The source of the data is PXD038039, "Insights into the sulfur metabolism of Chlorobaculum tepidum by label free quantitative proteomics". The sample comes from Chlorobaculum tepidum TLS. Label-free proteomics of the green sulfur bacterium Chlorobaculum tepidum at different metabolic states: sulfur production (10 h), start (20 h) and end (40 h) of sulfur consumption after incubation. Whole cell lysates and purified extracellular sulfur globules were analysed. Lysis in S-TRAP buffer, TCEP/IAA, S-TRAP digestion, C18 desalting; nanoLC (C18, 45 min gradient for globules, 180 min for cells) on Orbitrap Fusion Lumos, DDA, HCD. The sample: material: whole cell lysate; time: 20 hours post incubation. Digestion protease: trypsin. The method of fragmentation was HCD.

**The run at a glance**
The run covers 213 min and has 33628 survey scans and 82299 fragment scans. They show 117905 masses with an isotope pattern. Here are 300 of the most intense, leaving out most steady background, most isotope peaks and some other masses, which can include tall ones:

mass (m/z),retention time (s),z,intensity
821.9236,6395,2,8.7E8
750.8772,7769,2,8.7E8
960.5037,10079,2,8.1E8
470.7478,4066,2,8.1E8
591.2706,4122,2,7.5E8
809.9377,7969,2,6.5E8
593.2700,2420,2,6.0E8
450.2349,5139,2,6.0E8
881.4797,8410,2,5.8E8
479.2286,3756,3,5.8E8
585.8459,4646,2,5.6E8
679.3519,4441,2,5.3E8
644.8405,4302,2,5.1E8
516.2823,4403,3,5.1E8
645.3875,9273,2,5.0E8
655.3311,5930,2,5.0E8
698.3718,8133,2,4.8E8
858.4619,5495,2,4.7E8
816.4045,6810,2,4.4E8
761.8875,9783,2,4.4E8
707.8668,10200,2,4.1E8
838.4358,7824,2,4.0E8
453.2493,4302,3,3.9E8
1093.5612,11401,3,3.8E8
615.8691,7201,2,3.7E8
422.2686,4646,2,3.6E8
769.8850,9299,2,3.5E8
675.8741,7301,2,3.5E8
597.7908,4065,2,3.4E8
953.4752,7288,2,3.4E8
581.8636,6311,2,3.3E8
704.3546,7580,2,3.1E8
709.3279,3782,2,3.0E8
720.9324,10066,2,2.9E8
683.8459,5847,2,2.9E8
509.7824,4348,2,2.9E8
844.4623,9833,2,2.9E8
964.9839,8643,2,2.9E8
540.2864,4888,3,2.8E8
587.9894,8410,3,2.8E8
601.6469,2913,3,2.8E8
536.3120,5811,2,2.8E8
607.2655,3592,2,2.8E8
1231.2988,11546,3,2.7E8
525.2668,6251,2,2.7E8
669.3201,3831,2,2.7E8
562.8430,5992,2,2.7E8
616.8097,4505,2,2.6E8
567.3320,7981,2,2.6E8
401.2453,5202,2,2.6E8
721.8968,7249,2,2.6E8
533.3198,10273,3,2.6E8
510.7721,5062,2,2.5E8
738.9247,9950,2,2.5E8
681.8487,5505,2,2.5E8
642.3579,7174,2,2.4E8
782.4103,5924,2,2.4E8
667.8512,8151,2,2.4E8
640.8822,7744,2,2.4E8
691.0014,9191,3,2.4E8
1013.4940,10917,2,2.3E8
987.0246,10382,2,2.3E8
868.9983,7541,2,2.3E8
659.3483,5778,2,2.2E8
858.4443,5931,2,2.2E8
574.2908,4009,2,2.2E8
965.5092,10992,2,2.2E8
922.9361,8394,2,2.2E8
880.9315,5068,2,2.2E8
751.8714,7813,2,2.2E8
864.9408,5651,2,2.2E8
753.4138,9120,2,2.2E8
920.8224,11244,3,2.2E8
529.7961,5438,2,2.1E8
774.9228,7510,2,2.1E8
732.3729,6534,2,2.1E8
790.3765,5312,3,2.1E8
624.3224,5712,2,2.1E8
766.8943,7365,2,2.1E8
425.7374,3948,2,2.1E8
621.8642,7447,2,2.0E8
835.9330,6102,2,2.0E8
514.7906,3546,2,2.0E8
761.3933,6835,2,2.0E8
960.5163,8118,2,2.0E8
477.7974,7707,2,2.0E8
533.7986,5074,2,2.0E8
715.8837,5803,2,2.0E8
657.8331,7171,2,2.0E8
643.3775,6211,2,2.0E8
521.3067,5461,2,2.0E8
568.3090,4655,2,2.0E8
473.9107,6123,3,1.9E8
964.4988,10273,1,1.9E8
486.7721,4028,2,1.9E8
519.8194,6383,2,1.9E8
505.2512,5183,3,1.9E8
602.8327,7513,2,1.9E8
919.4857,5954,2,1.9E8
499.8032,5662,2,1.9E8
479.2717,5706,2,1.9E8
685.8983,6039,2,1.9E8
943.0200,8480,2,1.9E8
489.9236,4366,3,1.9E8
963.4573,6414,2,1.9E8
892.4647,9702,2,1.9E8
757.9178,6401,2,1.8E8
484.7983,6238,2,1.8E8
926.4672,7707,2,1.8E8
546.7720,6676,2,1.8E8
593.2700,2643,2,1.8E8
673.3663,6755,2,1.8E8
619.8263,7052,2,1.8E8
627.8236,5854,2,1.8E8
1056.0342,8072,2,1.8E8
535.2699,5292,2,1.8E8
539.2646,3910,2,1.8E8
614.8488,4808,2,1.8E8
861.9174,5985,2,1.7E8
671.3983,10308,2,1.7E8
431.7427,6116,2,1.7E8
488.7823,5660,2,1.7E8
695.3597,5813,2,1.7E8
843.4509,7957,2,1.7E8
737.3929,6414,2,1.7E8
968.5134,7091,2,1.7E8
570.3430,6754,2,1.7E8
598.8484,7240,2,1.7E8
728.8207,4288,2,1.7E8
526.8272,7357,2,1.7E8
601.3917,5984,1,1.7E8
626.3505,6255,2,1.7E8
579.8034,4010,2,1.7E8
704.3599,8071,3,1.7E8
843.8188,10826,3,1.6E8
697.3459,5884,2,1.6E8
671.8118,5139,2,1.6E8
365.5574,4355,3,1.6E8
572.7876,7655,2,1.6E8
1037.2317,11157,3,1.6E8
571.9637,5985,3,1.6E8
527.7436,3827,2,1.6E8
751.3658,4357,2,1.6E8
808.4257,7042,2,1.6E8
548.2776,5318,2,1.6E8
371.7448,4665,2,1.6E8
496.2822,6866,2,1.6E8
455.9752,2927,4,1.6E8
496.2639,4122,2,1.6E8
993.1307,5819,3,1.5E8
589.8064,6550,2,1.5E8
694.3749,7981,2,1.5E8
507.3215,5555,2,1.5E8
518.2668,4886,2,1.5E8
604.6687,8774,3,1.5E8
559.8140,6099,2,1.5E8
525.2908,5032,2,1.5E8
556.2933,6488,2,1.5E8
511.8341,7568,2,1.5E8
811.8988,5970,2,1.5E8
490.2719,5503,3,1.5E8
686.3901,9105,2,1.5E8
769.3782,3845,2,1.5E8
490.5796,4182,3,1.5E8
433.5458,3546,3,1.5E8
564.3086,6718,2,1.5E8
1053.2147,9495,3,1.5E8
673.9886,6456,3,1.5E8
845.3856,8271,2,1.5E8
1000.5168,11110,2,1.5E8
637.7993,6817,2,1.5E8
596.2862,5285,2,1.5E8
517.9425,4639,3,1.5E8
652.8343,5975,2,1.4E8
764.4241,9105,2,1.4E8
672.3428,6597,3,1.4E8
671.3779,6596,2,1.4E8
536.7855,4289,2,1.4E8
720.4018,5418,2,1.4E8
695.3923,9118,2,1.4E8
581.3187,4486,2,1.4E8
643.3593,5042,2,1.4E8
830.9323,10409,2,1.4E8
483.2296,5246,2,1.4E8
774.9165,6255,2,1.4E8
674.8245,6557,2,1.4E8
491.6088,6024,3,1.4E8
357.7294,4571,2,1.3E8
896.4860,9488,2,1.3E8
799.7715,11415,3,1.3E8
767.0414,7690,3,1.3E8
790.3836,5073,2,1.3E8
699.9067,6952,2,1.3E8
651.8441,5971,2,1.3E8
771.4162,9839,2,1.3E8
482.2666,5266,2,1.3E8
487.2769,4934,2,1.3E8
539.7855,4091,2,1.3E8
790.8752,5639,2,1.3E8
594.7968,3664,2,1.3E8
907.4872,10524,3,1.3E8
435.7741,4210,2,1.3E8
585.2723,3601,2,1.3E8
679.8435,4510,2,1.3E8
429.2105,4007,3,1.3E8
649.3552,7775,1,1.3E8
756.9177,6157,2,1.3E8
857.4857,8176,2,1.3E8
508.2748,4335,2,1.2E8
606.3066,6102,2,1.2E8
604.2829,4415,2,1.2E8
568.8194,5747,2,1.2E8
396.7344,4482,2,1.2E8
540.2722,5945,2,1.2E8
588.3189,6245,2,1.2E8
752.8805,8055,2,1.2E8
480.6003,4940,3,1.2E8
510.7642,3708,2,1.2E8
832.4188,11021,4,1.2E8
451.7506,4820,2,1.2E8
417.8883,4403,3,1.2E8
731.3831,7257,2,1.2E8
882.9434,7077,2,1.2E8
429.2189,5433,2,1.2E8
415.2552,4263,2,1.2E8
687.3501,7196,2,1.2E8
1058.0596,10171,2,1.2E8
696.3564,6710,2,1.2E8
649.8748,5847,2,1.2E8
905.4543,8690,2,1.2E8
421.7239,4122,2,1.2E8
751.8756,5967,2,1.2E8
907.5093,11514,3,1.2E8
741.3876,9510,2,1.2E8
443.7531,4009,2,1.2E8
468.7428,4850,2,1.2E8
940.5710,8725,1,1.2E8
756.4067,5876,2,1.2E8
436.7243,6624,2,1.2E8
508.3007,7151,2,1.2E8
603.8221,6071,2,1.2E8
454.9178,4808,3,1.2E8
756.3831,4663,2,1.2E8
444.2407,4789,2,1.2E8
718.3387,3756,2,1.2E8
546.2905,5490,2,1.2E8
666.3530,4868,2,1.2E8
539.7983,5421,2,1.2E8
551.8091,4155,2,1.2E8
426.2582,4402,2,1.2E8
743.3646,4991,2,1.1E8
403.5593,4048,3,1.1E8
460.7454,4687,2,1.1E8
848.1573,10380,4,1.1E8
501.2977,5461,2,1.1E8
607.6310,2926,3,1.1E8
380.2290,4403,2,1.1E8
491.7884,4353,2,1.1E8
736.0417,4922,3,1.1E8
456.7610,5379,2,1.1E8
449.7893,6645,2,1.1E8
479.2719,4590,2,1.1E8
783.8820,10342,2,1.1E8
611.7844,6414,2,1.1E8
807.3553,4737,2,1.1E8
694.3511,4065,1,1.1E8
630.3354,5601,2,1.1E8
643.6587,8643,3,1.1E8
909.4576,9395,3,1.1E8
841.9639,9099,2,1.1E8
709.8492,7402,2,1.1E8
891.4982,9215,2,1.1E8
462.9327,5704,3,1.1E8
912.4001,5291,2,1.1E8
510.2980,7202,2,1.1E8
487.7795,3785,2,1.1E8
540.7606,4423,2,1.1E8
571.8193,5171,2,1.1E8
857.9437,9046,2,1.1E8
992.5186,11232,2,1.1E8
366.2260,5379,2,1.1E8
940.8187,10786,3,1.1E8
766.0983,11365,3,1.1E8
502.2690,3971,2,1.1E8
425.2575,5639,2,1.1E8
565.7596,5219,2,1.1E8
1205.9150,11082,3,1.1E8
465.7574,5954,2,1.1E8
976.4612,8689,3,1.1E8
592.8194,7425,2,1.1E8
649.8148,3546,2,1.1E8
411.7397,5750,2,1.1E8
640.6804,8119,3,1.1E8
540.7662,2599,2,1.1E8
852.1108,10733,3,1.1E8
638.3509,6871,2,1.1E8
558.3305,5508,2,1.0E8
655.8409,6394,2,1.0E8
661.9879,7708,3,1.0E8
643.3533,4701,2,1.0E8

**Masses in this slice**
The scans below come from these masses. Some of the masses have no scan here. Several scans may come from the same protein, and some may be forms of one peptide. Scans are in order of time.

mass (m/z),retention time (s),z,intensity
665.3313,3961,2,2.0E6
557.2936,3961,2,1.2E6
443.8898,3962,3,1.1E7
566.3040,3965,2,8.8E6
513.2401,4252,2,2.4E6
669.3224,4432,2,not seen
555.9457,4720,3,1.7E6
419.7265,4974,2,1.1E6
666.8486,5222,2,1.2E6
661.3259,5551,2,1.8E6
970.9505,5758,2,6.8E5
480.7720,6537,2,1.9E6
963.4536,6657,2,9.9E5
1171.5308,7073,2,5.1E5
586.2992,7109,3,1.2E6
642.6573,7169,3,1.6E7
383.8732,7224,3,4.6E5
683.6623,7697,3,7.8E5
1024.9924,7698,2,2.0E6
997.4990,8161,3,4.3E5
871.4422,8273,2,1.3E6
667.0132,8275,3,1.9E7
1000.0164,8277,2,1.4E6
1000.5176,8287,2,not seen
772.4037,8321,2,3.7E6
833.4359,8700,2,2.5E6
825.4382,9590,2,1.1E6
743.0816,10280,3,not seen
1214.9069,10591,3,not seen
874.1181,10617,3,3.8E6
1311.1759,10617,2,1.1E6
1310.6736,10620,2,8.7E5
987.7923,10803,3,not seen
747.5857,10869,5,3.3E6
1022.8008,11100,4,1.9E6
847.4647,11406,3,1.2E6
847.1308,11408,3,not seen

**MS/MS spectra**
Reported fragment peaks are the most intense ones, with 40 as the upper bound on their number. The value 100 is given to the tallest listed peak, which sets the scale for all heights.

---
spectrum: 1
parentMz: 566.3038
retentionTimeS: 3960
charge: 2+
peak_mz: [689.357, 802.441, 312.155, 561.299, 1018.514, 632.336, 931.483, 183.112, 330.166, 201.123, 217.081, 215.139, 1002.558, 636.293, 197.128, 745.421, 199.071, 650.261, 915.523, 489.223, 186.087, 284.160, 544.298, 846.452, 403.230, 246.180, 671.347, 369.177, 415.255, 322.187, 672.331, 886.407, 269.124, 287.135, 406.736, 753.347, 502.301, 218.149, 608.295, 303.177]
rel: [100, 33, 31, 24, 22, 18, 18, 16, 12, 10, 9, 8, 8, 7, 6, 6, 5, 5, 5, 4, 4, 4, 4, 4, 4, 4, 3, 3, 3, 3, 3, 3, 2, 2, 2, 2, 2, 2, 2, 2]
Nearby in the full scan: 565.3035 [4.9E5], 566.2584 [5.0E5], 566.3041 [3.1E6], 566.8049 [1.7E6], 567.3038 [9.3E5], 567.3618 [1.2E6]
Ions assigned:
403.230,y3 +VER
561.299,y5 +GT
632.336,y6 +A
689.357,y7 +G
802.441,y8 +I
931.483,y9 +E
1018.514,y10 +S
201.123,b2 +LS
330.166,b3 +E
287.135,y2-NH3
671.347,y7-H2O
672.331,y7-NH3
183.112,b2-H2O
312.155,b3-H2O
186.087,internal GAG
199.071,internal SE-H2O
217.081,internal SE
Interpretation: LSEIGAGTVER 0.99

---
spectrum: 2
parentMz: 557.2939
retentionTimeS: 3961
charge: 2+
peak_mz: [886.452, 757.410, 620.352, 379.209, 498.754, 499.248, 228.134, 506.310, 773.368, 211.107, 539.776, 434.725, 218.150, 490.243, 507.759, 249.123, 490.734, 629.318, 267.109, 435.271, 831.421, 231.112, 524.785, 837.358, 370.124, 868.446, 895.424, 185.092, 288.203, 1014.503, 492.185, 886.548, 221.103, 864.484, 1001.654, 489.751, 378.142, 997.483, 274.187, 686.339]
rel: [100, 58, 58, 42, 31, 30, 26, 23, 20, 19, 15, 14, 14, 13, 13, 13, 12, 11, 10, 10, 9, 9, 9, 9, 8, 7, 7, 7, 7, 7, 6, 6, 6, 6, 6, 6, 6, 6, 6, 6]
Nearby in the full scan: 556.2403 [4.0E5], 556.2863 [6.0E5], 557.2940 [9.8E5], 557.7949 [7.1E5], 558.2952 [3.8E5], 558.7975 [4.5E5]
Ions assigned:
288.203,y2 +LR
435.271,y3 +F
506.310,y4 +A
620.352,y5 +N
757.410,y6 +H
379.209,y6(2+)
886.452,y7 +E
1014.503,y8 +Q
507.759,y8(2+)
228.134,b2 +VQ
868.446,y7-H2O
434.725,y7-H2O(2+)
997.483,y8-NH3
498.754,y8-H2O(2+)
499.248,y8-NH3(2+)
211.107,b2-NH3
267.109,internal EH
Interpretation: VQEHNAFLR 0.99

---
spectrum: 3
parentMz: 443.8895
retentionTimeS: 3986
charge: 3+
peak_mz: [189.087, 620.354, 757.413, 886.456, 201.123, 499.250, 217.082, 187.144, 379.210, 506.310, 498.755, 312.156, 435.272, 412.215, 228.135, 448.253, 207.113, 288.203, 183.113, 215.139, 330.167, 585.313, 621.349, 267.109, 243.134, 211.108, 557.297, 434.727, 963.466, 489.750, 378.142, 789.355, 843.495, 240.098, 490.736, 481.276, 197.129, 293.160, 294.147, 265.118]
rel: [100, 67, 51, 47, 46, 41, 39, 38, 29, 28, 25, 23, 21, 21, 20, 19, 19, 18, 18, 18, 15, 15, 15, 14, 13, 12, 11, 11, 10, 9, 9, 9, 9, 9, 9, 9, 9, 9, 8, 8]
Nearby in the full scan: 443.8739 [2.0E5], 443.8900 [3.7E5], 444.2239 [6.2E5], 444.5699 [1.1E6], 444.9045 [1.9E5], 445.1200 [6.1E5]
Compared with scan 2, the neutral mass is about 216.07 Da heavier. The two peak together, so the shorter may have broken off the longer in the ion source. Shared peaks include that scan's y2, y3, y4, y5, y6, y6(2+) and y7.
Ions assigned:
288.203,y2 +LR
435.272,y3 +F
506.310,y4 +A
620.354,y5 +N
757.413,y6 +H
379.210,y6(2+)
886.456,y7 +E
557.297,y9(2+) +VQ
217.082,b2 +SE
434.727,y7-H2O(2+)
498.755,y8-H2O(2+)
499.250,y8-NH3(2+)
189.087,a2
228.135,internal VQ
267.109,internal EH
Interpretation: SEVQEHNAFLR 0.99

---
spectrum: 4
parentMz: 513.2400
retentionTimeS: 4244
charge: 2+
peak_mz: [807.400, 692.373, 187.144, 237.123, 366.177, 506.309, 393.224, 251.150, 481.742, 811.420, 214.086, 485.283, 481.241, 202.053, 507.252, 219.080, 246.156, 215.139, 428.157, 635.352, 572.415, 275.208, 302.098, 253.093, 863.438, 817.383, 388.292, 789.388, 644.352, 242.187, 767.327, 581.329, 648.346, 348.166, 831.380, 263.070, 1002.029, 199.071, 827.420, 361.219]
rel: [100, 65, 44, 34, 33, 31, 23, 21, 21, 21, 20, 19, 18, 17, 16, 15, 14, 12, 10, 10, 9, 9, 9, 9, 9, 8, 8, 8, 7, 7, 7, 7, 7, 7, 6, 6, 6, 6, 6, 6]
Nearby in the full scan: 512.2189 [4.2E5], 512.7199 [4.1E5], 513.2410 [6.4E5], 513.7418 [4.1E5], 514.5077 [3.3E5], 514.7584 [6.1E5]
Ions assigned:
246.156,y2 +AR
393.224,y3 +F
506.309,y4 +L
635.352,y5 +E
692.373,y6 +G
807.400,y7 +D
219.080,b2 +AM[+15.9949]
789.388,y7-H2O
481.241,precursor-CH4SO(2+)
302.098,internal DGE
481.742,precursor-CH4SO(2+) M+1
Interpretation: AM[+15.9949]DGELFAR 0.99

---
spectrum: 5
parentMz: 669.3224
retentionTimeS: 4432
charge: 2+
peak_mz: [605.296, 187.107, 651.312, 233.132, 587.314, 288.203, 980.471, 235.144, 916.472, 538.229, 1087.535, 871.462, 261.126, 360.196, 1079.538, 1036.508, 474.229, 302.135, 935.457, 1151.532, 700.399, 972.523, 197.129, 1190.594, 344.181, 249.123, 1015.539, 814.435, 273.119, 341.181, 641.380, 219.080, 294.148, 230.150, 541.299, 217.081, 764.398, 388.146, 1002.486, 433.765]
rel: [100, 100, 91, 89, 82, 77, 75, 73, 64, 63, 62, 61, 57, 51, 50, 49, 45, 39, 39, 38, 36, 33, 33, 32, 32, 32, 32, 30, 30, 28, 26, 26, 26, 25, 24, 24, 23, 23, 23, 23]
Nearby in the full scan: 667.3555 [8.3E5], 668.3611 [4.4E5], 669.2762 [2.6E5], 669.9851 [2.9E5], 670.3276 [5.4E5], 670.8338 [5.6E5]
Ions assigned:
538.229,y4
651.312,y5 +I
764.398,y6 +I
935.457,y8 +GN
1036.508,y9 +T
1151.532,y10 +D
187.107,b2 +SV
302.135,b3 +D
273.119,y2-NH3
474.229,y4-CH4SO
587.314,y5-CH4SO
700.399,y6-CH4SO
814.435,y7-CH4SO
871.462,y8-CH4SO
1087.535,y10-CH4SO
388.146,internal DTGN
Interpretation: SVDTGNIITM[+15.9949]DR 0.99

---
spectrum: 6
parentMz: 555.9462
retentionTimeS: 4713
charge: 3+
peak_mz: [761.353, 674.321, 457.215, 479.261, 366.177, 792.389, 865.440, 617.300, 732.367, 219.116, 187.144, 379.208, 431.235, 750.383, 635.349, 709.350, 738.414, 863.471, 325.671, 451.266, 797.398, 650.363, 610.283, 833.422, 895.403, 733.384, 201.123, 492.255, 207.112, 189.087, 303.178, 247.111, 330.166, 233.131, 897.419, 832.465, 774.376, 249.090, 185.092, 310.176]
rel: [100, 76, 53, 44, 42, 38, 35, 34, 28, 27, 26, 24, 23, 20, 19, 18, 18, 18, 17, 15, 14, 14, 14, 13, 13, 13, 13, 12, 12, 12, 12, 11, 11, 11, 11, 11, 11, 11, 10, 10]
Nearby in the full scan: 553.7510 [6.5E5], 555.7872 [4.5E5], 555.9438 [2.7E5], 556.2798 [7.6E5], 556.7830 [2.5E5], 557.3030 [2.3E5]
Ions assigned:
303.178,y2 +QR
431.235,y3 +Q
617.300,y5 +GE
674.321,y6 +G
761.353,y7 +S
366.177,b3 +LDH
479.261,b4 +L
792.389,b7 +PSE
774.376,b7-H2O
201.123,a2
451.266,a4
185.092,internal PS
330.166,internal SEL
Interpretation: LDHLPSELSGGEQQR 0.99

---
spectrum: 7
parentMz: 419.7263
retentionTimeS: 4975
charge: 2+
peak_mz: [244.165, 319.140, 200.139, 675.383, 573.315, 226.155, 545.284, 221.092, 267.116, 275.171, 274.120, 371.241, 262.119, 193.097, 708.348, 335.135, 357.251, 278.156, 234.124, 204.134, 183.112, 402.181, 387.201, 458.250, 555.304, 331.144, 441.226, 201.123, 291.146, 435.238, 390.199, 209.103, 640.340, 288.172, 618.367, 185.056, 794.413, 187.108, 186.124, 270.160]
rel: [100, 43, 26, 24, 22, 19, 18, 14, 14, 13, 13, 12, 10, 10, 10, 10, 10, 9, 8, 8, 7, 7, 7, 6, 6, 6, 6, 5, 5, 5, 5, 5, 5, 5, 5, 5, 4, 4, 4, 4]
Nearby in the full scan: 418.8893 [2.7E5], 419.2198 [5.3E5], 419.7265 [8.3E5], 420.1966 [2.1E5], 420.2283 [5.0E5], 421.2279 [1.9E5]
Ions assigned:
244.165,y2 +PK
357.251,y3 +L
618.367,y5 +NF
675.383,y6 +G
221.092,b2 +YG
335.135,b3 +N
226.155,y2-H2O
193.097,a2
319.140,internal GNF
Interpretation: YGNFLPK 0.99

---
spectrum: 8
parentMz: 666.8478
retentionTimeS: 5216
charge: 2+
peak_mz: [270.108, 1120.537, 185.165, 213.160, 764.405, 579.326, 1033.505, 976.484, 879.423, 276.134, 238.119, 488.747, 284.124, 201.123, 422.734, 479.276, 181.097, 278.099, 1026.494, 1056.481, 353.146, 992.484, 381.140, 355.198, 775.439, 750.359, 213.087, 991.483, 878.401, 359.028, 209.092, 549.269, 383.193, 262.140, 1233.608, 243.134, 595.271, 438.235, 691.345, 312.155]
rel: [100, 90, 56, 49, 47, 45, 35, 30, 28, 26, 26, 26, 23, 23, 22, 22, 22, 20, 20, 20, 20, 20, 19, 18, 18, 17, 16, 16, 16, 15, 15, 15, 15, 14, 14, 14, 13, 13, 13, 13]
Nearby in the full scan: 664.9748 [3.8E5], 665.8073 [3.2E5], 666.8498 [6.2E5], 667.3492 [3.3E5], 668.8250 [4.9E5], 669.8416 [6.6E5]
Ions assigned:
579.326,y5
764.405,y7 +GQ
976.484,y9 +PD
488.747,y9(2+)
1033.505,y10 +G
1120.537,y11 +S
213.160,b2 +VL
185.165,a2
201.123,internal LS
213.087,internal PD
270.108,internal GPD
355.198,internal LSGP
Interpretation: VLSGPDGQGTVFR 0.99

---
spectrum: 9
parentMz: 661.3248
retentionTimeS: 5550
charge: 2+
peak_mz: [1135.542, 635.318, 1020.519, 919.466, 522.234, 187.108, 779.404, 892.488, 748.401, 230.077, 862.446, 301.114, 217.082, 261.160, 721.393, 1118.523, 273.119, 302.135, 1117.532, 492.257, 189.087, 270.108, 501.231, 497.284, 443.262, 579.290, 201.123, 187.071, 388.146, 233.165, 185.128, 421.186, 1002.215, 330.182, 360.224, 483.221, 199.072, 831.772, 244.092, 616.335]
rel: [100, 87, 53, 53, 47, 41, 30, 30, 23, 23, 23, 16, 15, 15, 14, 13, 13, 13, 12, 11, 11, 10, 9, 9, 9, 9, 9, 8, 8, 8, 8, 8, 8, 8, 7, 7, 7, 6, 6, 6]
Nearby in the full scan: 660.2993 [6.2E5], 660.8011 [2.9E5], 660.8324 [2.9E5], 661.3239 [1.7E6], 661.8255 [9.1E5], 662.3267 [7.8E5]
Compared with scan 5, this peptide measures about 16.00 Da lighter. Shared peaks include scan 5's b2 and b3. Moved by the same mass: scan 5's y4 to 522.234, y5 to 635.318, y6 to 748.401, y8 to 919.466, y9 to 1020.519.
Ions assigned:
421.186,y3 +MDR
522.234,y4 +T
635.318,y5 +I
748.401,y6 +I
862.446,y7 +N
919.466,y8 +G
1020.519,y9 +T
1135.542,y10 +D
187.108,b2 +SV
302.135,b3 +D
273.119,y2-NH3
1117.532,y10-H2O
1118.523,y10-NH3
189.087,internal DT-CO
199.072,internal DT-H2O
217.082,internal DT
388.146,internal DTGN
Interpretation: SVDTGNIITMDR 0.99

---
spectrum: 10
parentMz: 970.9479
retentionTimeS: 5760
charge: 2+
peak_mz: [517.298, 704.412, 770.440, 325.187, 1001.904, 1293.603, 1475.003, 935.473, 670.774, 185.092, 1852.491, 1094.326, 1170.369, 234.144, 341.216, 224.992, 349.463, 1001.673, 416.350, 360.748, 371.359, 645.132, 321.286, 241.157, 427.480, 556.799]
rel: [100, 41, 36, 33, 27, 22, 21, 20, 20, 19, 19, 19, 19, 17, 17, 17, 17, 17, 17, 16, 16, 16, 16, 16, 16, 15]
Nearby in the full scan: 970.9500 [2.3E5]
Ions assigned:
234.144,y2 +SK
517.298,y5 +PSV
1293.603,y11
185.092,b2-H2O
Interpretation: TTM[+15.9949]LGQTYDYAYPSVSK 0.60

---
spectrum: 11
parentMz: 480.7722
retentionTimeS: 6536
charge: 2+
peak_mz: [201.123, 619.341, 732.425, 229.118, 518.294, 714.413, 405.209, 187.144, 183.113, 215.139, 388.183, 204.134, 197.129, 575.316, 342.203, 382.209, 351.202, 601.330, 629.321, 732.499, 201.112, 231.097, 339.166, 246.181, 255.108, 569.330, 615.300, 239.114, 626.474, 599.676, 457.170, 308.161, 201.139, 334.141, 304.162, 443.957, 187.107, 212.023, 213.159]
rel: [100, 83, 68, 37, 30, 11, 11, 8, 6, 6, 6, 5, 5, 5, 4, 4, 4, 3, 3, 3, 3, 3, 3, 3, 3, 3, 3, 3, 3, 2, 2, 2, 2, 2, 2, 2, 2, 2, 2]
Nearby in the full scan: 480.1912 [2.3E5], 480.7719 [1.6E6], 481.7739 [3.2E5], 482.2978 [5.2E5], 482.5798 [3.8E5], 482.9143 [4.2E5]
Ions assigned:
304.162,y2 +ER
405.209,y3 +T
518.294,y4 +L
619.341,y5 +T
732.425,y6 +L
229.118,b2 +DL
342.203,b3 +L
388.183,y3-NH3
601.330,y5-H2O
714.413,y6-H2O
201.123,a2
187.144,internal LT-CO
197.129,internal LT-H2O
215.139,internal LT
231.097,internal TE
Interpretation: DLLTLTER 0.99

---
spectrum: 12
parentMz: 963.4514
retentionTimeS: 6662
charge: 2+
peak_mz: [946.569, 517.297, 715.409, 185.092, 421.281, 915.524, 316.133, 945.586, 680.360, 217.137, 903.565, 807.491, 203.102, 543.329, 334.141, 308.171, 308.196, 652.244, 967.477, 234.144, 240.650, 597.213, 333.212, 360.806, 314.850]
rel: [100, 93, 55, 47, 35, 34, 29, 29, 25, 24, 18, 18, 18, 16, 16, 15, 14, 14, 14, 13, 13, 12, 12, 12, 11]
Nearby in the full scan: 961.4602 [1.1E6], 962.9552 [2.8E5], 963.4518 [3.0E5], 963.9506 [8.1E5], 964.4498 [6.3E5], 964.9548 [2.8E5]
Ions assigned:
234.144,y2 +SK
333.212,y3 +V
517.297,y5 +PS
680.360,y6 +Y
203.102,b2 +TT
334.141,b3 +M
185.092,b2-H2O
316.133,b3-H2O
Interpretation: TTMLGQTYDYAYPSVSK isolated at M+1 0.85

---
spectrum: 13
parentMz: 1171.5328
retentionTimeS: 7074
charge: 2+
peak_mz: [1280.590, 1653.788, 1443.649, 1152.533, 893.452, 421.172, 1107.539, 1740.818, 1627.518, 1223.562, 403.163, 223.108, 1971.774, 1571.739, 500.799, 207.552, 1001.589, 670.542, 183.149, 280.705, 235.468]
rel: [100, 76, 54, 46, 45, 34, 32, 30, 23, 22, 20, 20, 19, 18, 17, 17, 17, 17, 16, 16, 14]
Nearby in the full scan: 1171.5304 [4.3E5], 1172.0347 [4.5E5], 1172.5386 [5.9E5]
Ions assigned:
893.452,y8
1152.533,y11 +GSD
1223.562,y12 +A
1280.590,y13 +G
1443.649,y14 +Y
1653.788,y16 +PL
1740.818,y17 +S
421.172,b4-H2O
223.108,a2
Interpretation: SYTSYSPLYGAGSDTAINMTSR 0.90

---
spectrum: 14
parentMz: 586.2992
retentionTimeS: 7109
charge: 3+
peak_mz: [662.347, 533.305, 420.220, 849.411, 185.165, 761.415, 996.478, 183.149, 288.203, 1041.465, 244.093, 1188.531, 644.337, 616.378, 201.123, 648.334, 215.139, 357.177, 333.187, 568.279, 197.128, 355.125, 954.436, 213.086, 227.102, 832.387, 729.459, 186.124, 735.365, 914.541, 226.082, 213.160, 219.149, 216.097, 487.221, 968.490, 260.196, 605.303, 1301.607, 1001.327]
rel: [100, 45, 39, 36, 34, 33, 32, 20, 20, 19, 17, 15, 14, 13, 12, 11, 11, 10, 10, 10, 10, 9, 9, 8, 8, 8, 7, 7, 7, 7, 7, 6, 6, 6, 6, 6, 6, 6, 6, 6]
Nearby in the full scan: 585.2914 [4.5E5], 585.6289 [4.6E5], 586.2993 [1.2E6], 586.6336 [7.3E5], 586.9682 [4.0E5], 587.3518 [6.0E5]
Ions assigned:
333.187,y3 +SAR
420.220,y4 +S
533.305,y5 +L
662.347,y6 +E
761.415,y7 +V
648.334,b6
735.365,b7 +S
849.411,b8 +N
996.478,b9 +F
644.337,y6-H2O
832.387,b8-NH3
968.490,a9
201.123,internal LS
216.097,internal GAS
357.177,internal DLGA
Interpretation: KYDLGASNFVELSSAR 0.99
Further peaks fit a co-eluting peptide: LVNELFSGEYHSSFK [z=3] - b2 213.160, y5 605.303, y8 954.436, y9 1041.465, y10 1188.531

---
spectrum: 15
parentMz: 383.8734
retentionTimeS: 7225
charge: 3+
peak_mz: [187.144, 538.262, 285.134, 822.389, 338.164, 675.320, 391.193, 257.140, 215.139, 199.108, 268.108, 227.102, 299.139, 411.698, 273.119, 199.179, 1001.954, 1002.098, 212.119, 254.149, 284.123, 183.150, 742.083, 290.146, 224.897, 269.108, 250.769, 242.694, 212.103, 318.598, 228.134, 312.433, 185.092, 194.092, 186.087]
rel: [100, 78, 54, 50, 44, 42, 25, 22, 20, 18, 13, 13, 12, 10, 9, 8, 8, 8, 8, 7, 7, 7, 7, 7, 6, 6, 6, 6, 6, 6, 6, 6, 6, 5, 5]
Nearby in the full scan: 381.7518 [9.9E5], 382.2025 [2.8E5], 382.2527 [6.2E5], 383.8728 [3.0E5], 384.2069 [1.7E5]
Ions assigned:
290.146,y2 +DR
391.193,y3 +T
538.262,y4 +F
675.320,y5 +H
338.164,y5(2+)
822.389,y6 +F
411.698,y6(2+)
215.139,b2 +IT
273.119,y2-NH3
187.144,a2
257.140,internal FH-CO
285.134,internal FH
Interpretation: ITIFHFTDR 0.99

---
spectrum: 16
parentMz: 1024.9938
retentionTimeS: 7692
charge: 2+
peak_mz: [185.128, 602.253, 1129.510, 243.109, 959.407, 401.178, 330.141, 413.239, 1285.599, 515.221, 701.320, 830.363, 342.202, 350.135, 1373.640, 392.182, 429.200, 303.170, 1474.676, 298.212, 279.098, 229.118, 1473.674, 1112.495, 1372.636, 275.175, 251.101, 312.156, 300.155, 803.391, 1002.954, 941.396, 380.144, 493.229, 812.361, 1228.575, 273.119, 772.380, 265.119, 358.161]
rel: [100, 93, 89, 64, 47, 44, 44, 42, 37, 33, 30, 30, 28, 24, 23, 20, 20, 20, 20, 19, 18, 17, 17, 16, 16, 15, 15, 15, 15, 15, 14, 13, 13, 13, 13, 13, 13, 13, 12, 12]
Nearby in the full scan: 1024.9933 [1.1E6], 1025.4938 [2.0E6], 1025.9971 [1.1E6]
Ions assigned:
243.109,y2 +SH
330.141,y3 +S
401.178,y4 +A
515.221,y5 +N
602.253,y6 +S
701.320,y7 +V
830.363,y8 +E
959.407,y9 +E
1129.510,y11 +GI
1228.575,y12 +V
1285.599,y13 +G
1372.636,y14 +S
1473.674,y15 +T
185.128,b2 +AL
298.212,b3 +L
413.239,b4 +D
812.361,y8-H2O
941.396,y9-H2O
1112.495,y11-NH3
803.391,b8-H2O
229.118,internal LD
251.101,internal DY-CO
265.119,internal YT
273.119,internal SNA
279.098,internal DY
300.155,internal GIE
342.202,internal LLD
358.161,internal EEV
380.144,internal DYT
392.182,internal LDY
429.200,internal GIEE
493.229,internal LDYT
1373.640,y14 M+1
1474.676,y15 M+1
Interpretation: ALLDYTSGVGIEEVSNASSH 0.99

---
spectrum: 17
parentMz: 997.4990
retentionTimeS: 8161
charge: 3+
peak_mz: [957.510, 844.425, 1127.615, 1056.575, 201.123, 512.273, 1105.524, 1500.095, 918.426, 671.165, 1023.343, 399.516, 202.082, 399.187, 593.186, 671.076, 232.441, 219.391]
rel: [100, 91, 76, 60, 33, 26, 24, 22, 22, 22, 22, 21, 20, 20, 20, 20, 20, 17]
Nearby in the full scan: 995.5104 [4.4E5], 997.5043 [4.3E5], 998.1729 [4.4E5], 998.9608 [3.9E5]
Ions assigned:
844.425,y7
957.510,y8 +I
1056.575,y9 +V
1127.615,y10 +A
201.123,b2 +SI
399.187,b4-H2O
512.273,b5-H2O
202.082,internal SN
Interpretation: SITDLYQQQAEASNSNLAVINAENQLR 0.60

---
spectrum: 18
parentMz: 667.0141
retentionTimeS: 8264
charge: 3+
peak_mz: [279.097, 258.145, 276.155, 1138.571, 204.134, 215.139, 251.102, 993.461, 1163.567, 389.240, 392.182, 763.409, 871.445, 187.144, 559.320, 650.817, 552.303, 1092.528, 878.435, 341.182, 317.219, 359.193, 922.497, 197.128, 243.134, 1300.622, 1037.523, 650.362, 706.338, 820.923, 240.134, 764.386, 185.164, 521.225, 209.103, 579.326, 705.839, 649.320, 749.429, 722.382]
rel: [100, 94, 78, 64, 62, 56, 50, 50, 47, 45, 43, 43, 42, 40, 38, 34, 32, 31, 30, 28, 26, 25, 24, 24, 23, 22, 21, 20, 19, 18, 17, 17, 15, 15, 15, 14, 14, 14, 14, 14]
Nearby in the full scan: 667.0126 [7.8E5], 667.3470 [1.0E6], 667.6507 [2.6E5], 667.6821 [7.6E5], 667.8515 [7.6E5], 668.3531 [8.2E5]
Ions assigned:
204.134,y2 +GK
317.219,y3 +I
559.320,y6 +GNA
763.409,y8 +GF
878.435,y9 +D
993.461,y10 +D
1092.528,y11 +V
1163.567,y12 +A
1300.622,y13 +H
650.817,y13(2+)
764.386,y15(2+) +VQ
820.923,y16(2+) +L
871.445,y17(2+) +T
258.145,b3 +SGI
359.193,b4 +T
705.839,y14-H2O(2+)
706.338,y14-NH3(2+)
240.134,b3-H2O
341.182,b4-H2O
187.144,internal IT-CO
209.103,internal HA
215.139,internal IT
Interpretation: SGITLVQHAVDDGFGNAIGK 0.99
Further peaks fit a co-eluting peptide: PVTDSIADFITR [z=2] - b2 197.128, y6 722.382, y8 922.497, y9 1037.523, y10 1138.571

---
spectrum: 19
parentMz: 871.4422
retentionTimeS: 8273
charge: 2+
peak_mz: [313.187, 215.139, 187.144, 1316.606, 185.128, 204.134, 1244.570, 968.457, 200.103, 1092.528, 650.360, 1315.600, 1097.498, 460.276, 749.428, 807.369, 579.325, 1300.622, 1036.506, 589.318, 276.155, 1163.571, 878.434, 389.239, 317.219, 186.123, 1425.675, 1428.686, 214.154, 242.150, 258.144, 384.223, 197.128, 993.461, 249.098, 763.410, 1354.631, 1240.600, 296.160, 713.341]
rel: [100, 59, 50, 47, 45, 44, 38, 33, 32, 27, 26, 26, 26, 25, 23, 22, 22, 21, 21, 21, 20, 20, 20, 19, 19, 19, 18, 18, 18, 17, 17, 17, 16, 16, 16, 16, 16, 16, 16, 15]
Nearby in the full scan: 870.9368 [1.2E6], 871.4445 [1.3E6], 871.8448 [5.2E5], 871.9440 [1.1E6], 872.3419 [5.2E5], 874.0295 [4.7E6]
Against scan 18, the neutral mass is about 257.15 Da lighter. Shared peaks include scan 18's y2, y3, y8, y9, y10, y11, y12 and y13.
Ions assigned:
204.134,y2 +GK
317.219,y3 +I
763.410,y8
878.434,y9 +D
993.461,y10 +D
1092.528,y11 +V
1163.571,y12 +A
1300.622,y13 +H
1428.686,y14 +Q
215.139,b2 +TL
579.325,b5 +VQH
650.360,b6 +A
749.428,b7 +V
1036.506,b10 +DDG
1240.600,b12 +FG
1354.631,b13 +N
1425.675,b14 +A
713.341,b14(2+)
186.123,y2-H2O
197.128,b2-H2O
187.144,a2
185.128,internal AI
242.150,internal AIG
Interpretation: TLVQHAVDDGFGNAIGK 0.90

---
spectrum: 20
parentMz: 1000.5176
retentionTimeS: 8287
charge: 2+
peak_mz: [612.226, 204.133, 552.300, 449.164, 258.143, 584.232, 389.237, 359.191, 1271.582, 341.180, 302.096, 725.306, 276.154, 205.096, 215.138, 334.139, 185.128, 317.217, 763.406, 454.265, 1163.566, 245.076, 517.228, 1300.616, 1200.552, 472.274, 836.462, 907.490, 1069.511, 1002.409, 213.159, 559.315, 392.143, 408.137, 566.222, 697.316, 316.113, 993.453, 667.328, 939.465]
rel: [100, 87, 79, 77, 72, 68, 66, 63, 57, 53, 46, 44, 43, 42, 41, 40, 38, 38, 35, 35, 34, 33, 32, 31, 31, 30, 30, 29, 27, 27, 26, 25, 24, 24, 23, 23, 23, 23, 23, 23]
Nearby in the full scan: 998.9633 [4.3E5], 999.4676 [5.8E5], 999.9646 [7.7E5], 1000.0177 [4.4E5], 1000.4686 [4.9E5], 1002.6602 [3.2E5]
Ions assigned:
204.133,y2 +GK
317.217,y3 +I
559.315,y6 +GNA
763.406,y8 +GF
993.453,y10 +DD
1163.566,y12 +AV
1300.616,y13 +H
258.143,b3 +SGI
359.191,b4 +T
472.274,b5 +L
836.462,b8 +VQH
907.490,b9 +A
341.180,b4-H2O
454.265,b5-H2O
552.300,b11-H2O(2+)
Interpretation: SGITLVQHAVDDGFGNAIGK isolated at M+1 0.99

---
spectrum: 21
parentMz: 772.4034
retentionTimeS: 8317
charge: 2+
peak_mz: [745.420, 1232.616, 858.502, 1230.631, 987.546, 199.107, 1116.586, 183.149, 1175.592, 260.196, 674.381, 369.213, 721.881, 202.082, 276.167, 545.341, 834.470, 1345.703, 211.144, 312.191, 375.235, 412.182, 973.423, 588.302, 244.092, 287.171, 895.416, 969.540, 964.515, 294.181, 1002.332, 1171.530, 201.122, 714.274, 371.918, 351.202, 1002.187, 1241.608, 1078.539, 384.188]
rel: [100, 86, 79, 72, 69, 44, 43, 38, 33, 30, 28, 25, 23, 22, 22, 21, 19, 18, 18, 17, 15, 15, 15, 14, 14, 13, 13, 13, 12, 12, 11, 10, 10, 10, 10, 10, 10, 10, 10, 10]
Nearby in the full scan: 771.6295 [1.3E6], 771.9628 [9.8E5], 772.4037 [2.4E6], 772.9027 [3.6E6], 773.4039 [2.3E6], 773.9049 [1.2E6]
Ions assigned:
260.196,y2 +LK
834.470,y7
1078.539,y9 +DE
1175.592,y10 +P
588.302,y10(2+)
1232.616,y11 +G
1345.703,y12 +I
721.881,y13(2+) +P
199.107,b2 +TP
312.191,b3 +I
369.213,b4 +G
895.416,b9
1171.530,b11 +FE
294.181,b3-H2O
351.202,b4-H2O
Interpretation: TPIGPDENAFELLK 0.99
Further peaks fit a co-eluting peptide: GGSLNEEIAEAVLSR [z=2] - b3 202.082, y3 375.235, y5 545.341, y6 674.381, y7 745.420, y8 858.502, y9 987.546, y10 1116.586, y11 1230.631

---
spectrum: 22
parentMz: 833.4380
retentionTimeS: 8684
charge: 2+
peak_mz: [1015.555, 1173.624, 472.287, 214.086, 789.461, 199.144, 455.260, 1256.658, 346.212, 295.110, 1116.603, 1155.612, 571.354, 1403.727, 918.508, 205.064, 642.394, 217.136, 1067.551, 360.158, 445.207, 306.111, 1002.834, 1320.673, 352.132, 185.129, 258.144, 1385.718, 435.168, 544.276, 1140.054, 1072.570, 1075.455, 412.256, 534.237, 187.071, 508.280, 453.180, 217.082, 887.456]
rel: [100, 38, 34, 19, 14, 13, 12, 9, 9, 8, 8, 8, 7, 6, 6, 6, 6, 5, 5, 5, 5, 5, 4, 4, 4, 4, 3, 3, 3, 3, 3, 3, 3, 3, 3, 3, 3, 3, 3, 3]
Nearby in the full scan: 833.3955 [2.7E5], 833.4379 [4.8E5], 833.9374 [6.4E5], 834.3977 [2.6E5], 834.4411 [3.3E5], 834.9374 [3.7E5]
Ions assigned:
472.287,y4
571.354,y5 +V
642.394,y6 +A
789.461,y7 +F
918.508,y8 +E
1015.555,y9 +P
508.280,y9(2+)
1116.603,y10 +T
1173.624,y11 +G
199.144,b2 +VV
346.212,b3 +F
455.260,y4-NH3
1155.612,y11-H2O
1256.658,y12-CH4SO
1403.727,y13-CH4SO
205.064,internal M[+15.9949]G
295.110,internal FM[+15.9949]
306.111,internal M[+15.9949]GT
352.132,internal FM[+15.9949]G
445.207,internal PEFA
453.180,internal FM[+15.9949]GT
544.276,internal PEFAV
Interpretation: VVFM[+15.9949]GTPEFAVPSLR 0.99

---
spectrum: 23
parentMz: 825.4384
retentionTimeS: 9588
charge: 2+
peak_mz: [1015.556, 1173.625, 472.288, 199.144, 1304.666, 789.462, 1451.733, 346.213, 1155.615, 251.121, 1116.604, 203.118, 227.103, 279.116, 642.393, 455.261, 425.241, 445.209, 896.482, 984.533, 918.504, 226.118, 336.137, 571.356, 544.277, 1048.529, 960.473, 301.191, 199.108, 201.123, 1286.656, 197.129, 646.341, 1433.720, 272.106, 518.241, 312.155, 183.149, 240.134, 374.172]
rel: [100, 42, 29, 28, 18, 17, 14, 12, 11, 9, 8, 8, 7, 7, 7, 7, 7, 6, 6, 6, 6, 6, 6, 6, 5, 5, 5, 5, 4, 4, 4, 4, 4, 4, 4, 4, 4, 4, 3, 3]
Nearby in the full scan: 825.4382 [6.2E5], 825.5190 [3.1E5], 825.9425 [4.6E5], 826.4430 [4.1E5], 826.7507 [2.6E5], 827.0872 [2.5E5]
Against scan 22, this peptide measures about 16.00 Da lighter. Recurring here: scan 22's y4, y5, y6, y7, y8, y9, y10 and y11.
Ions assigned:
472.288,y4
571.356,y5 +V
642.393,y6 +A
789.462,y7 +F
918.504,y8 +E
1015.556,y9 +P
1116.604,y10 +T
1173.625,y11 +G
1304.666,y12 +M
1451.733,y13 +F
199.144,b2 +VV
346.213,b3 +F
455.261,y4-NH3
1155.615,y11-H2O
1286.656,y12-H2O
1433.720,y13-H2O
197.129,internal VP
199.108,internal TP
201.123,internal SL
227.103,internal PE
251.121,internal FM-CO
279.116,internal FM
336.137,internal FMG
374.172,internal PEF
445.209,internal PEFA
544.277,internal PEFAV
Interpretation: VVFMGTPEFAVPSLR 0.99

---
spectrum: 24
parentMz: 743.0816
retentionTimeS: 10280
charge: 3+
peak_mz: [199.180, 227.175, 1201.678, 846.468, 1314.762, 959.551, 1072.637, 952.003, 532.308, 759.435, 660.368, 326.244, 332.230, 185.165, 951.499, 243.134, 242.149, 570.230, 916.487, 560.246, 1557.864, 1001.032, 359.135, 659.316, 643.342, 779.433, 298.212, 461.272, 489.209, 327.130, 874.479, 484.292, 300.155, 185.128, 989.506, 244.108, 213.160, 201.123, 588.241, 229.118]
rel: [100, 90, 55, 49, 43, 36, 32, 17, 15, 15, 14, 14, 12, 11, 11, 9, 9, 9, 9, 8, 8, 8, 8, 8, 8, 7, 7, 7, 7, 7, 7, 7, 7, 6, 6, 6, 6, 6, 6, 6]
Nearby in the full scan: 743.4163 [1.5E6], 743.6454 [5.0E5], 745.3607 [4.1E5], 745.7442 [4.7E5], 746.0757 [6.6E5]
Ions assigned:
332.230,y3 +GKK
461.272,y4 +E
532.308,y5 +A
660.368,y6 +Q
759.435,y7 +V
846.468,y8 +S
959.551,y9 +L
1072.637,y10 +L
1201.678,y11 +E
1314.762,y12 +I
1557.864,y14 +GW
779.433,y14(2+)
951.499,y18(2+)
1001.032,y19(2+) +V
227.175,b2 +LL
326.244,b3 +V
643.342,y6-NH3
199.180,a2
185.165,internal LV-CO
201.123,internal LS
213.160,internal LV
243.134,internal IE
244.108,internal GW
359.135,internal DGW
952.003,y18(2+) M+1
Interpretation: LLVAGTDGWIELLSVQAEGKK 0.99

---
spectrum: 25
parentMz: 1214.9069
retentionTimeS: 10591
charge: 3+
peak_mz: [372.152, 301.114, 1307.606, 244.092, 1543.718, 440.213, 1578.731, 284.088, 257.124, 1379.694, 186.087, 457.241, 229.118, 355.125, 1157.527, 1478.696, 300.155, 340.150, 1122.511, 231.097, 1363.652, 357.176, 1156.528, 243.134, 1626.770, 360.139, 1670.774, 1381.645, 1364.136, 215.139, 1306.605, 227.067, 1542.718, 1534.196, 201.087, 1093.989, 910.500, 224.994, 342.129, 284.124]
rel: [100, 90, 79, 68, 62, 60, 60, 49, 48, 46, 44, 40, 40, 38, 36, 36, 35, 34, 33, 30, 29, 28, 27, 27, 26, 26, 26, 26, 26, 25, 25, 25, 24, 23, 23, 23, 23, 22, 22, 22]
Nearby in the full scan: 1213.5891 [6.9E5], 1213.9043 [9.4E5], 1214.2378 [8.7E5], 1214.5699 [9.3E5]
Ions assigned:
1478.696,y13
1381.645,y25(2+)
229.118,b2 +LD
1306.605,b24(2+)
1364.136,b25(2+) +D
Interpretation: LDLAFTMSSGAIDSYKTTM[+15.9949]LGQTYDYAYPSVSK isolated at M+2 0.30

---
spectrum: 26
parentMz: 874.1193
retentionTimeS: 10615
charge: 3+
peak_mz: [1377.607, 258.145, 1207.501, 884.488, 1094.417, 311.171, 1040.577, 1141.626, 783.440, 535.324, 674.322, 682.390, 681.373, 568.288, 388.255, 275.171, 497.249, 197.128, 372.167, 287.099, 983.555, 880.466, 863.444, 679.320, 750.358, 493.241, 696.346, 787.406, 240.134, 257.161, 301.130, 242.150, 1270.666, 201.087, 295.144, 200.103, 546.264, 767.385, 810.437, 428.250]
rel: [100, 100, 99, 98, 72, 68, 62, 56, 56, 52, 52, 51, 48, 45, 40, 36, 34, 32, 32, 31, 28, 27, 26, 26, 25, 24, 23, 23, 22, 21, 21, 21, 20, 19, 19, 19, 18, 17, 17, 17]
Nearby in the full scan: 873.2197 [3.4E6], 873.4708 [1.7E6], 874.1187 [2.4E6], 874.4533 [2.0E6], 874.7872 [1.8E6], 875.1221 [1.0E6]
Ions assigned:
275.171,y2 +QK
388.255,y3 +L
535.324,y4 +F
682.390,y5 +F
783.440,y6 +T
884.488,y7 +T
983.555,y8 +V
1040.577,y9 +G
1141.626,y10 +T
1270.666,y11 +E
200.103,b3 +GAA
696.346,b7
767.385,b8 +A
880.466,b9 +I
257.161,y2-H2O
258.145,y2-NH3
493.241,b6-NH3
679.320,b7-NH3
750.358,b8-NH3
863.444,b9-NH3
197.128,internal PV
201.087,internal AE
240.134,internal AAP
242.150,internal LQ
287.099,internal NGD
295.144,internal FF
301.130,internal NW
311.171,internal PVN
372.167,internal NWA
497.249,internal PVNW
568.288,internal PVNWA
681.373,internal PVNWAI
Interpretation: GAAPVNWAIINGDAETGVTTFFLQK 0.99

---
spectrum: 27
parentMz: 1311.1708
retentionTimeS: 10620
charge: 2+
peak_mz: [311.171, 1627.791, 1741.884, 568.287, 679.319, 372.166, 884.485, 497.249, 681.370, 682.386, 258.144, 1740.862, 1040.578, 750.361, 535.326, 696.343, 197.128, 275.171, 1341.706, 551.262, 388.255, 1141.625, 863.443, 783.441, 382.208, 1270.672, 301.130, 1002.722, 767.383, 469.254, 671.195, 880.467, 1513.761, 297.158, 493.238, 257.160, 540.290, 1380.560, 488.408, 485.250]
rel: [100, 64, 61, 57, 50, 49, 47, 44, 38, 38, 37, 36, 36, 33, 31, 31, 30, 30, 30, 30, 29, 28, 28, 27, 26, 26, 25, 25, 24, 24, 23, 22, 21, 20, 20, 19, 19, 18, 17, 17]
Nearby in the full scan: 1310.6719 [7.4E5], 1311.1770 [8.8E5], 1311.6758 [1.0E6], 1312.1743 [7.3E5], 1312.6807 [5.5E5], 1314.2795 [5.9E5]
Ions assigned:
275.171,y2 +QK
388.255,y3 +L
535.326,y4 +F
682.386,y5 +F
783.441,y6 +T
884.485,y7 +T
1040.578,y9 +GV
1141.625,y10 +T
1270.672,y11 +E
1341.706,y12 +A
1513.761,y14 +GD
1627.791,y15 +N
1740.862,y16 +I
297.158,b4
696.343,b7 +VNW
767.383,b8 +A
880.467,b9 +I
257.160,y2-H2O
258.144,y2-NH3
493.238,b6-NH3
679.319,b7-NH3
750.361,b8-NH3
863.443,b9-NH3
197.128,internal PV
301.130,internal NW
311.171,internal PVN
372.166,internal NWA
382.208,internal APVN
485.250,internal NWAI
497.249,internal PVNW
568.287,internal PVNWA
681.370,internal PVNWAI
Interpretation: GAAPVNWAIINGDAETGVTTFFLQK isolated at M+1 0.98

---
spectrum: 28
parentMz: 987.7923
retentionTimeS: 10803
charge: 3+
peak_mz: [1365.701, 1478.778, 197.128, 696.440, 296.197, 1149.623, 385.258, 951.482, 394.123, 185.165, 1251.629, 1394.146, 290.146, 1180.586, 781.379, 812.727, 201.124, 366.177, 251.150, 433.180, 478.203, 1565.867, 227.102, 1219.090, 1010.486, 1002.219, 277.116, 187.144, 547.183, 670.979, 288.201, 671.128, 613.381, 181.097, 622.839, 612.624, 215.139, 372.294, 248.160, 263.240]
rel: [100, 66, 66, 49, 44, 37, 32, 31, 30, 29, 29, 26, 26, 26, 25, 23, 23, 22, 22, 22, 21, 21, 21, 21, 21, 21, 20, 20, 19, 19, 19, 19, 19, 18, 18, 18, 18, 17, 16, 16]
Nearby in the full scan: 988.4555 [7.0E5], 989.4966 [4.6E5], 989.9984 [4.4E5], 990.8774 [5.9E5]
Ions assigned: none made
Interpretation: no confident match

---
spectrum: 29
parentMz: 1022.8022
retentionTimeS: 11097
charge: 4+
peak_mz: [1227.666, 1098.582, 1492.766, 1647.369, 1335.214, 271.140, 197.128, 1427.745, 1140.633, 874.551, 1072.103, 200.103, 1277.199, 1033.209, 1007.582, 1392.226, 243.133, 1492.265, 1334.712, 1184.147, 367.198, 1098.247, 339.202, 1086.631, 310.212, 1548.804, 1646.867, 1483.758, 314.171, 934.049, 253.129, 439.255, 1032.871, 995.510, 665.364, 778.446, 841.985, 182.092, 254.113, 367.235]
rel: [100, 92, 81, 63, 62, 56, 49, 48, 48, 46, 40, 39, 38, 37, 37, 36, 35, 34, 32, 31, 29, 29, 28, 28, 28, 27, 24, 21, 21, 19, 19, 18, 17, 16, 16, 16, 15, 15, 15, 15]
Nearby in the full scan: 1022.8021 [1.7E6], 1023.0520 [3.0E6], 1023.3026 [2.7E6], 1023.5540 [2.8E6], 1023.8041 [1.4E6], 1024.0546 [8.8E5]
Ions assigned:
874.551,y8
1086.631,y10 +PD
841.985,y16(2+)
934.049,y18(2+) +AL
1007.582,y19(2+) +F
1072.103,y20(2+) +E
1140.633,y21(2+) +H
1184.147,y22(2+) +S
1227.666,y23(2+) +S
1277.199,y24(2+) +V
1334.712,y25(2+) +D
1392.226,y26(2+) +D
1427.745,y27(2+) +A
1492.265,y28(2+) +E
1548.804,y29(2+) +L
1032.871,y29(3+)
1646.867,y31(2+) +PV
1098.247,y31(3+)
200.103,b2 +QA
271.140,b3 +A
1483.758,y28-NH3(2+)
182.092,b2-H2O
253.129,b3-H2O
254.113,b3-NH3
367.198,b4-NH3
665.364,b7-H2O
778.446,b8-H2O
1492.766,b29-H2O(2+)
197.128,internal PV
243.133,internal LE
310.212,internal LPV
314.171,internal ALE
367.235,internal GLPV
439.255,internal PVLE
1033.209,y29(3+) M+1
1098.582,y31(3+) M+1
1335.214,y25(2+) M+1
1647.369,y31(2+) M+1
Interpretation: QAALELGLPVLEADDVSSHEFALQVAAARPDVIVVAAFR 0.90

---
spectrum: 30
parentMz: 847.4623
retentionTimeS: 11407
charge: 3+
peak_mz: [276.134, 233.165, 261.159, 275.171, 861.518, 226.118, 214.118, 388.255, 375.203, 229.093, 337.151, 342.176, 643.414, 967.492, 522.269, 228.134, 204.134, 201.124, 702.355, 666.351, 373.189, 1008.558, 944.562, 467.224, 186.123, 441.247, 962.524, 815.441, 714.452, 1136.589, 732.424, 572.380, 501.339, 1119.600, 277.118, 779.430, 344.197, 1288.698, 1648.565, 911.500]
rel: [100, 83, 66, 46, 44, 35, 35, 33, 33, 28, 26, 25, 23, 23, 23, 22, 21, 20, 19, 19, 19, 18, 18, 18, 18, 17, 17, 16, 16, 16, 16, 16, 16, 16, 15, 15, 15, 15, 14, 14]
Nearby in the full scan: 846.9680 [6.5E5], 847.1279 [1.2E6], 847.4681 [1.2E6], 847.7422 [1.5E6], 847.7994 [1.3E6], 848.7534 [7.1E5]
Ions assigned:
275.171,y3 +GAK
388.255,y4 +I
501.339,y5 +L
572.380,y6 +A
643.414,y7 +A
714.452,y8 +A
861.518,y9 +F
1008.558,y10 +M[+15.9949]
276.134,b2 +FQ
375.203,b3 +V
702.355,b6 +VNN
815.441,b7 +I
201.124,y2-NH3
944.562,y10-CH4SO
911.500,b8-NH3
186.123,internal VN-CO
214.118,internal VN
228.134,internal QV
229.093,internal NN
233.165,internal LF-CO
261.159,internal LF
342.176,internal NNI
441.247,internal QVVN
Interpretation: FQVVNNILFLTNQM[+15.9949]FAAALIGAK isolated at M+1 0.95

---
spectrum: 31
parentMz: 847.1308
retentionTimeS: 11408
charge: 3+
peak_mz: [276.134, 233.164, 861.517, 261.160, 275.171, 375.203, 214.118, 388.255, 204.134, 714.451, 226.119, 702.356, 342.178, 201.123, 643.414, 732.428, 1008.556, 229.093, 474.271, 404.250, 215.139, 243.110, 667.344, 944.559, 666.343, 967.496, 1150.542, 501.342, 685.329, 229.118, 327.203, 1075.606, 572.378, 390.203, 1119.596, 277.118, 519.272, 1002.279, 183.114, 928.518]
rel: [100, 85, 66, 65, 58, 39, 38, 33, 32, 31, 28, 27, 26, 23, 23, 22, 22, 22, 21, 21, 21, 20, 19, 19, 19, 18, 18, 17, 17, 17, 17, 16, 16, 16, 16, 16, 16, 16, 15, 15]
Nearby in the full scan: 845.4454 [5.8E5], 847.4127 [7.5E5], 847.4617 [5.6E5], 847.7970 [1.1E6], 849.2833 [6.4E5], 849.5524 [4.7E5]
Ions assigned:
275.171,y3 +GAK
388.255,y4 +I
501.342,y5 +L
572.378,y6 +A
643.414,y7 +A
714.451,y8 +A
861.517,y9 +F
1008.556,y10 +M[+15.9949]
276.134,b2 +FQ
375.203,b3 +V
474.271,b4 +V
702.356,b6 +NN
928.518,b8 +IL
201.123,y2-NH3
944.559,y10-CH4SO
1119.596,y11-NH3
667.344,y13-H2O(2+)
685.329,b6-NH3
214.118,internal VN
215.139,internal LT
229.093,internal NN
243.110,internal NQ
327.203,internal QVV
342.178,internal NNI
Interpretation: FQVVNNILFLTNQM[+15.9949]FAAALIGAK 0.99
Further peaks fit a co-eluting peptide: IFEVM[+15.9949]VEGHWETVGMLFDSLGK [z=3] - y2 204.134, b2 261.160, b3 390.203, y4 404.250, y6 666.343, y9 967.496

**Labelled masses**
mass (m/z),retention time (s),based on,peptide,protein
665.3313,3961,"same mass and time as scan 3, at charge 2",SEVQEHNAFLR,bchK
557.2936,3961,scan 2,VQEHNAFLR,bchK
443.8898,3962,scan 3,SEVQEHNAFLR,bchK
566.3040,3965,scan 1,LSEIGAGTVER,fmt
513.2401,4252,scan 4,AM[+15.9949]DGELFAR,fmt
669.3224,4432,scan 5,SVDTGNIITM[+15.9949]DR,fmt
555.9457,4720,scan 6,LDHLPSELSGGEQQR,lolD2
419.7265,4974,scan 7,YGNFLPK,"Outer membrane efflux protein, putative (Q8KCR6)"
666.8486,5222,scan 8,VLSGPDGQGTVFR,histidine kinase (Q8KFX5)
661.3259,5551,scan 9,SVDTGNIITMDR,fmt
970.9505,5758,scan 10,TTM[+15.9949]LGQTYDYAYPSVSK (uncertain),"Outer membrane efflux protein, putative (Q8KCR6), if the peptide is right"
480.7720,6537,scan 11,DLLTLTER,"Outer membrane efflux protein, putative (Q8KCR6)"
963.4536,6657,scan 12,TTMLGQTYDYAYPSVSK isolated at M+1,"Outer membrane efflux protein, putative (Q8KCR6)"
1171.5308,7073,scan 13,SYTSYSPLYGAGSDTAINMTSR,"Outer membrane efflux protein, putative (Q8KCR6)"
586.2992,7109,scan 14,KYDLGASNFVELSSAR,"Outer membrane efflux protein, putative (Q8KCR6)"
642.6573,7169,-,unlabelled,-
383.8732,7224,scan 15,ITIFHFTDR,histidine kinase (Q8KFX5)
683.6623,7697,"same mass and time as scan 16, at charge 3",ALLDYTSGVGIEEVSNASSH,"Outer membrane efflux protein, putative (Q8KCR6)"
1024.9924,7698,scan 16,ALLDYTSGVGIEEVSNASSH,"Outer membrane efflux protein, putative (Q8KCR6)"
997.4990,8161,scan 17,SITDLYQQQAEASNSNLAVINAENQLR (uncertain),"Outer membrane efflux protein, putative (Q8KCR6), if the peptide is right"
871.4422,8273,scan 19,TLVQHAVDDGFGNAIGK,bchK
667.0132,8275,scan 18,SGITLVQHAVDDGFGNAIGK,bchK
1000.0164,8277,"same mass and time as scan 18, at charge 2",SGITLVQHAVDDGFGNAIGK,bchK
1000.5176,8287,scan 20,SGITLVQHAVDDGFGNAIGK isolated at M+1,bchK
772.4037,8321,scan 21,TPIGPDENAFELLK,fmt
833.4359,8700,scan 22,VVFM[+15.9949]GTPEFAVPSLR,fmt
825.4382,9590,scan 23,VVFMGTPEFAVPSLR,fmt
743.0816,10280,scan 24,LLVAGTDGWIELLSVQAEGKK,fmt
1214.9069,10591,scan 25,LDLAFTMSSGAIDSYKTTM[+15.9949]LGQTYDYAYPSVSK isolated at M+2 (only a guess),"Outer membrane efflux protein, putative (Q8KCR6), if the peptide is right"
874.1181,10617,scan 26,GAAPVNWAIINGDAETGVTTFFLQK,fmt
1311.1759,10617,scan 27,GAAPVNWAIINGDAETGVTTFFLQK isolated at M+1,fmt
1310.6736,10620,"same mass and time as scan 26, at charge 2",GAAPVNWAIINGDAETGVTTFFLQK,fmt
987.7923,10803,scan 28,unlabelled,-
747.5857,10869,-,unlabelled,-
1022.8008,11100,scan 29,QAALELGLPVLEADDVSSHEFALQVAAARPDVIVVAAFR,fmt
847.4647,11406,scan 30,FQVVNNILFLTNQM[+15.9949]FAAALIGAK isolated at M+1,bchK
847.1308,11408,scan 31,FQVVNNILFLTNQM[+15.9949]FAAALIGAK,bchK

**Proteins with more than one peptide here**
- Scans 1, 4, 5, 9, 21, 22, 23, 24, 26, 27 and 29: 8 peptides of Methionyl-tRNA formyltransferase (fmt, Q8KCG8). These scans cover residues 5-19, 55-93, 120-170, 172-182 and 273-302 of its 314 residues.
- Scans 2, 3, 18, 19, 20, 30 and 31: 5 peptides of Bacteriochlorophyll c synthase (bchK, Q8KB06). These scans cover residues 303-356 of its 358 residues.
- Scans 7, 11, 12, 13, 14 and 16: 6 peptides of Outer membrane efflux protein, putative (CT1347, Q8KCR6). These scans cover residues 64-70, 85-106, 181-188, 314-330, 417-432 and 454-473 of its 473 residues. Scans 10, 17 and 25 may belong here too.
- Scans 8 and 15: 2 peptides of histidine kinase (CT0195, Q8KFX5). These scans cover residues 87-95 and 423-435 of its 444 residues.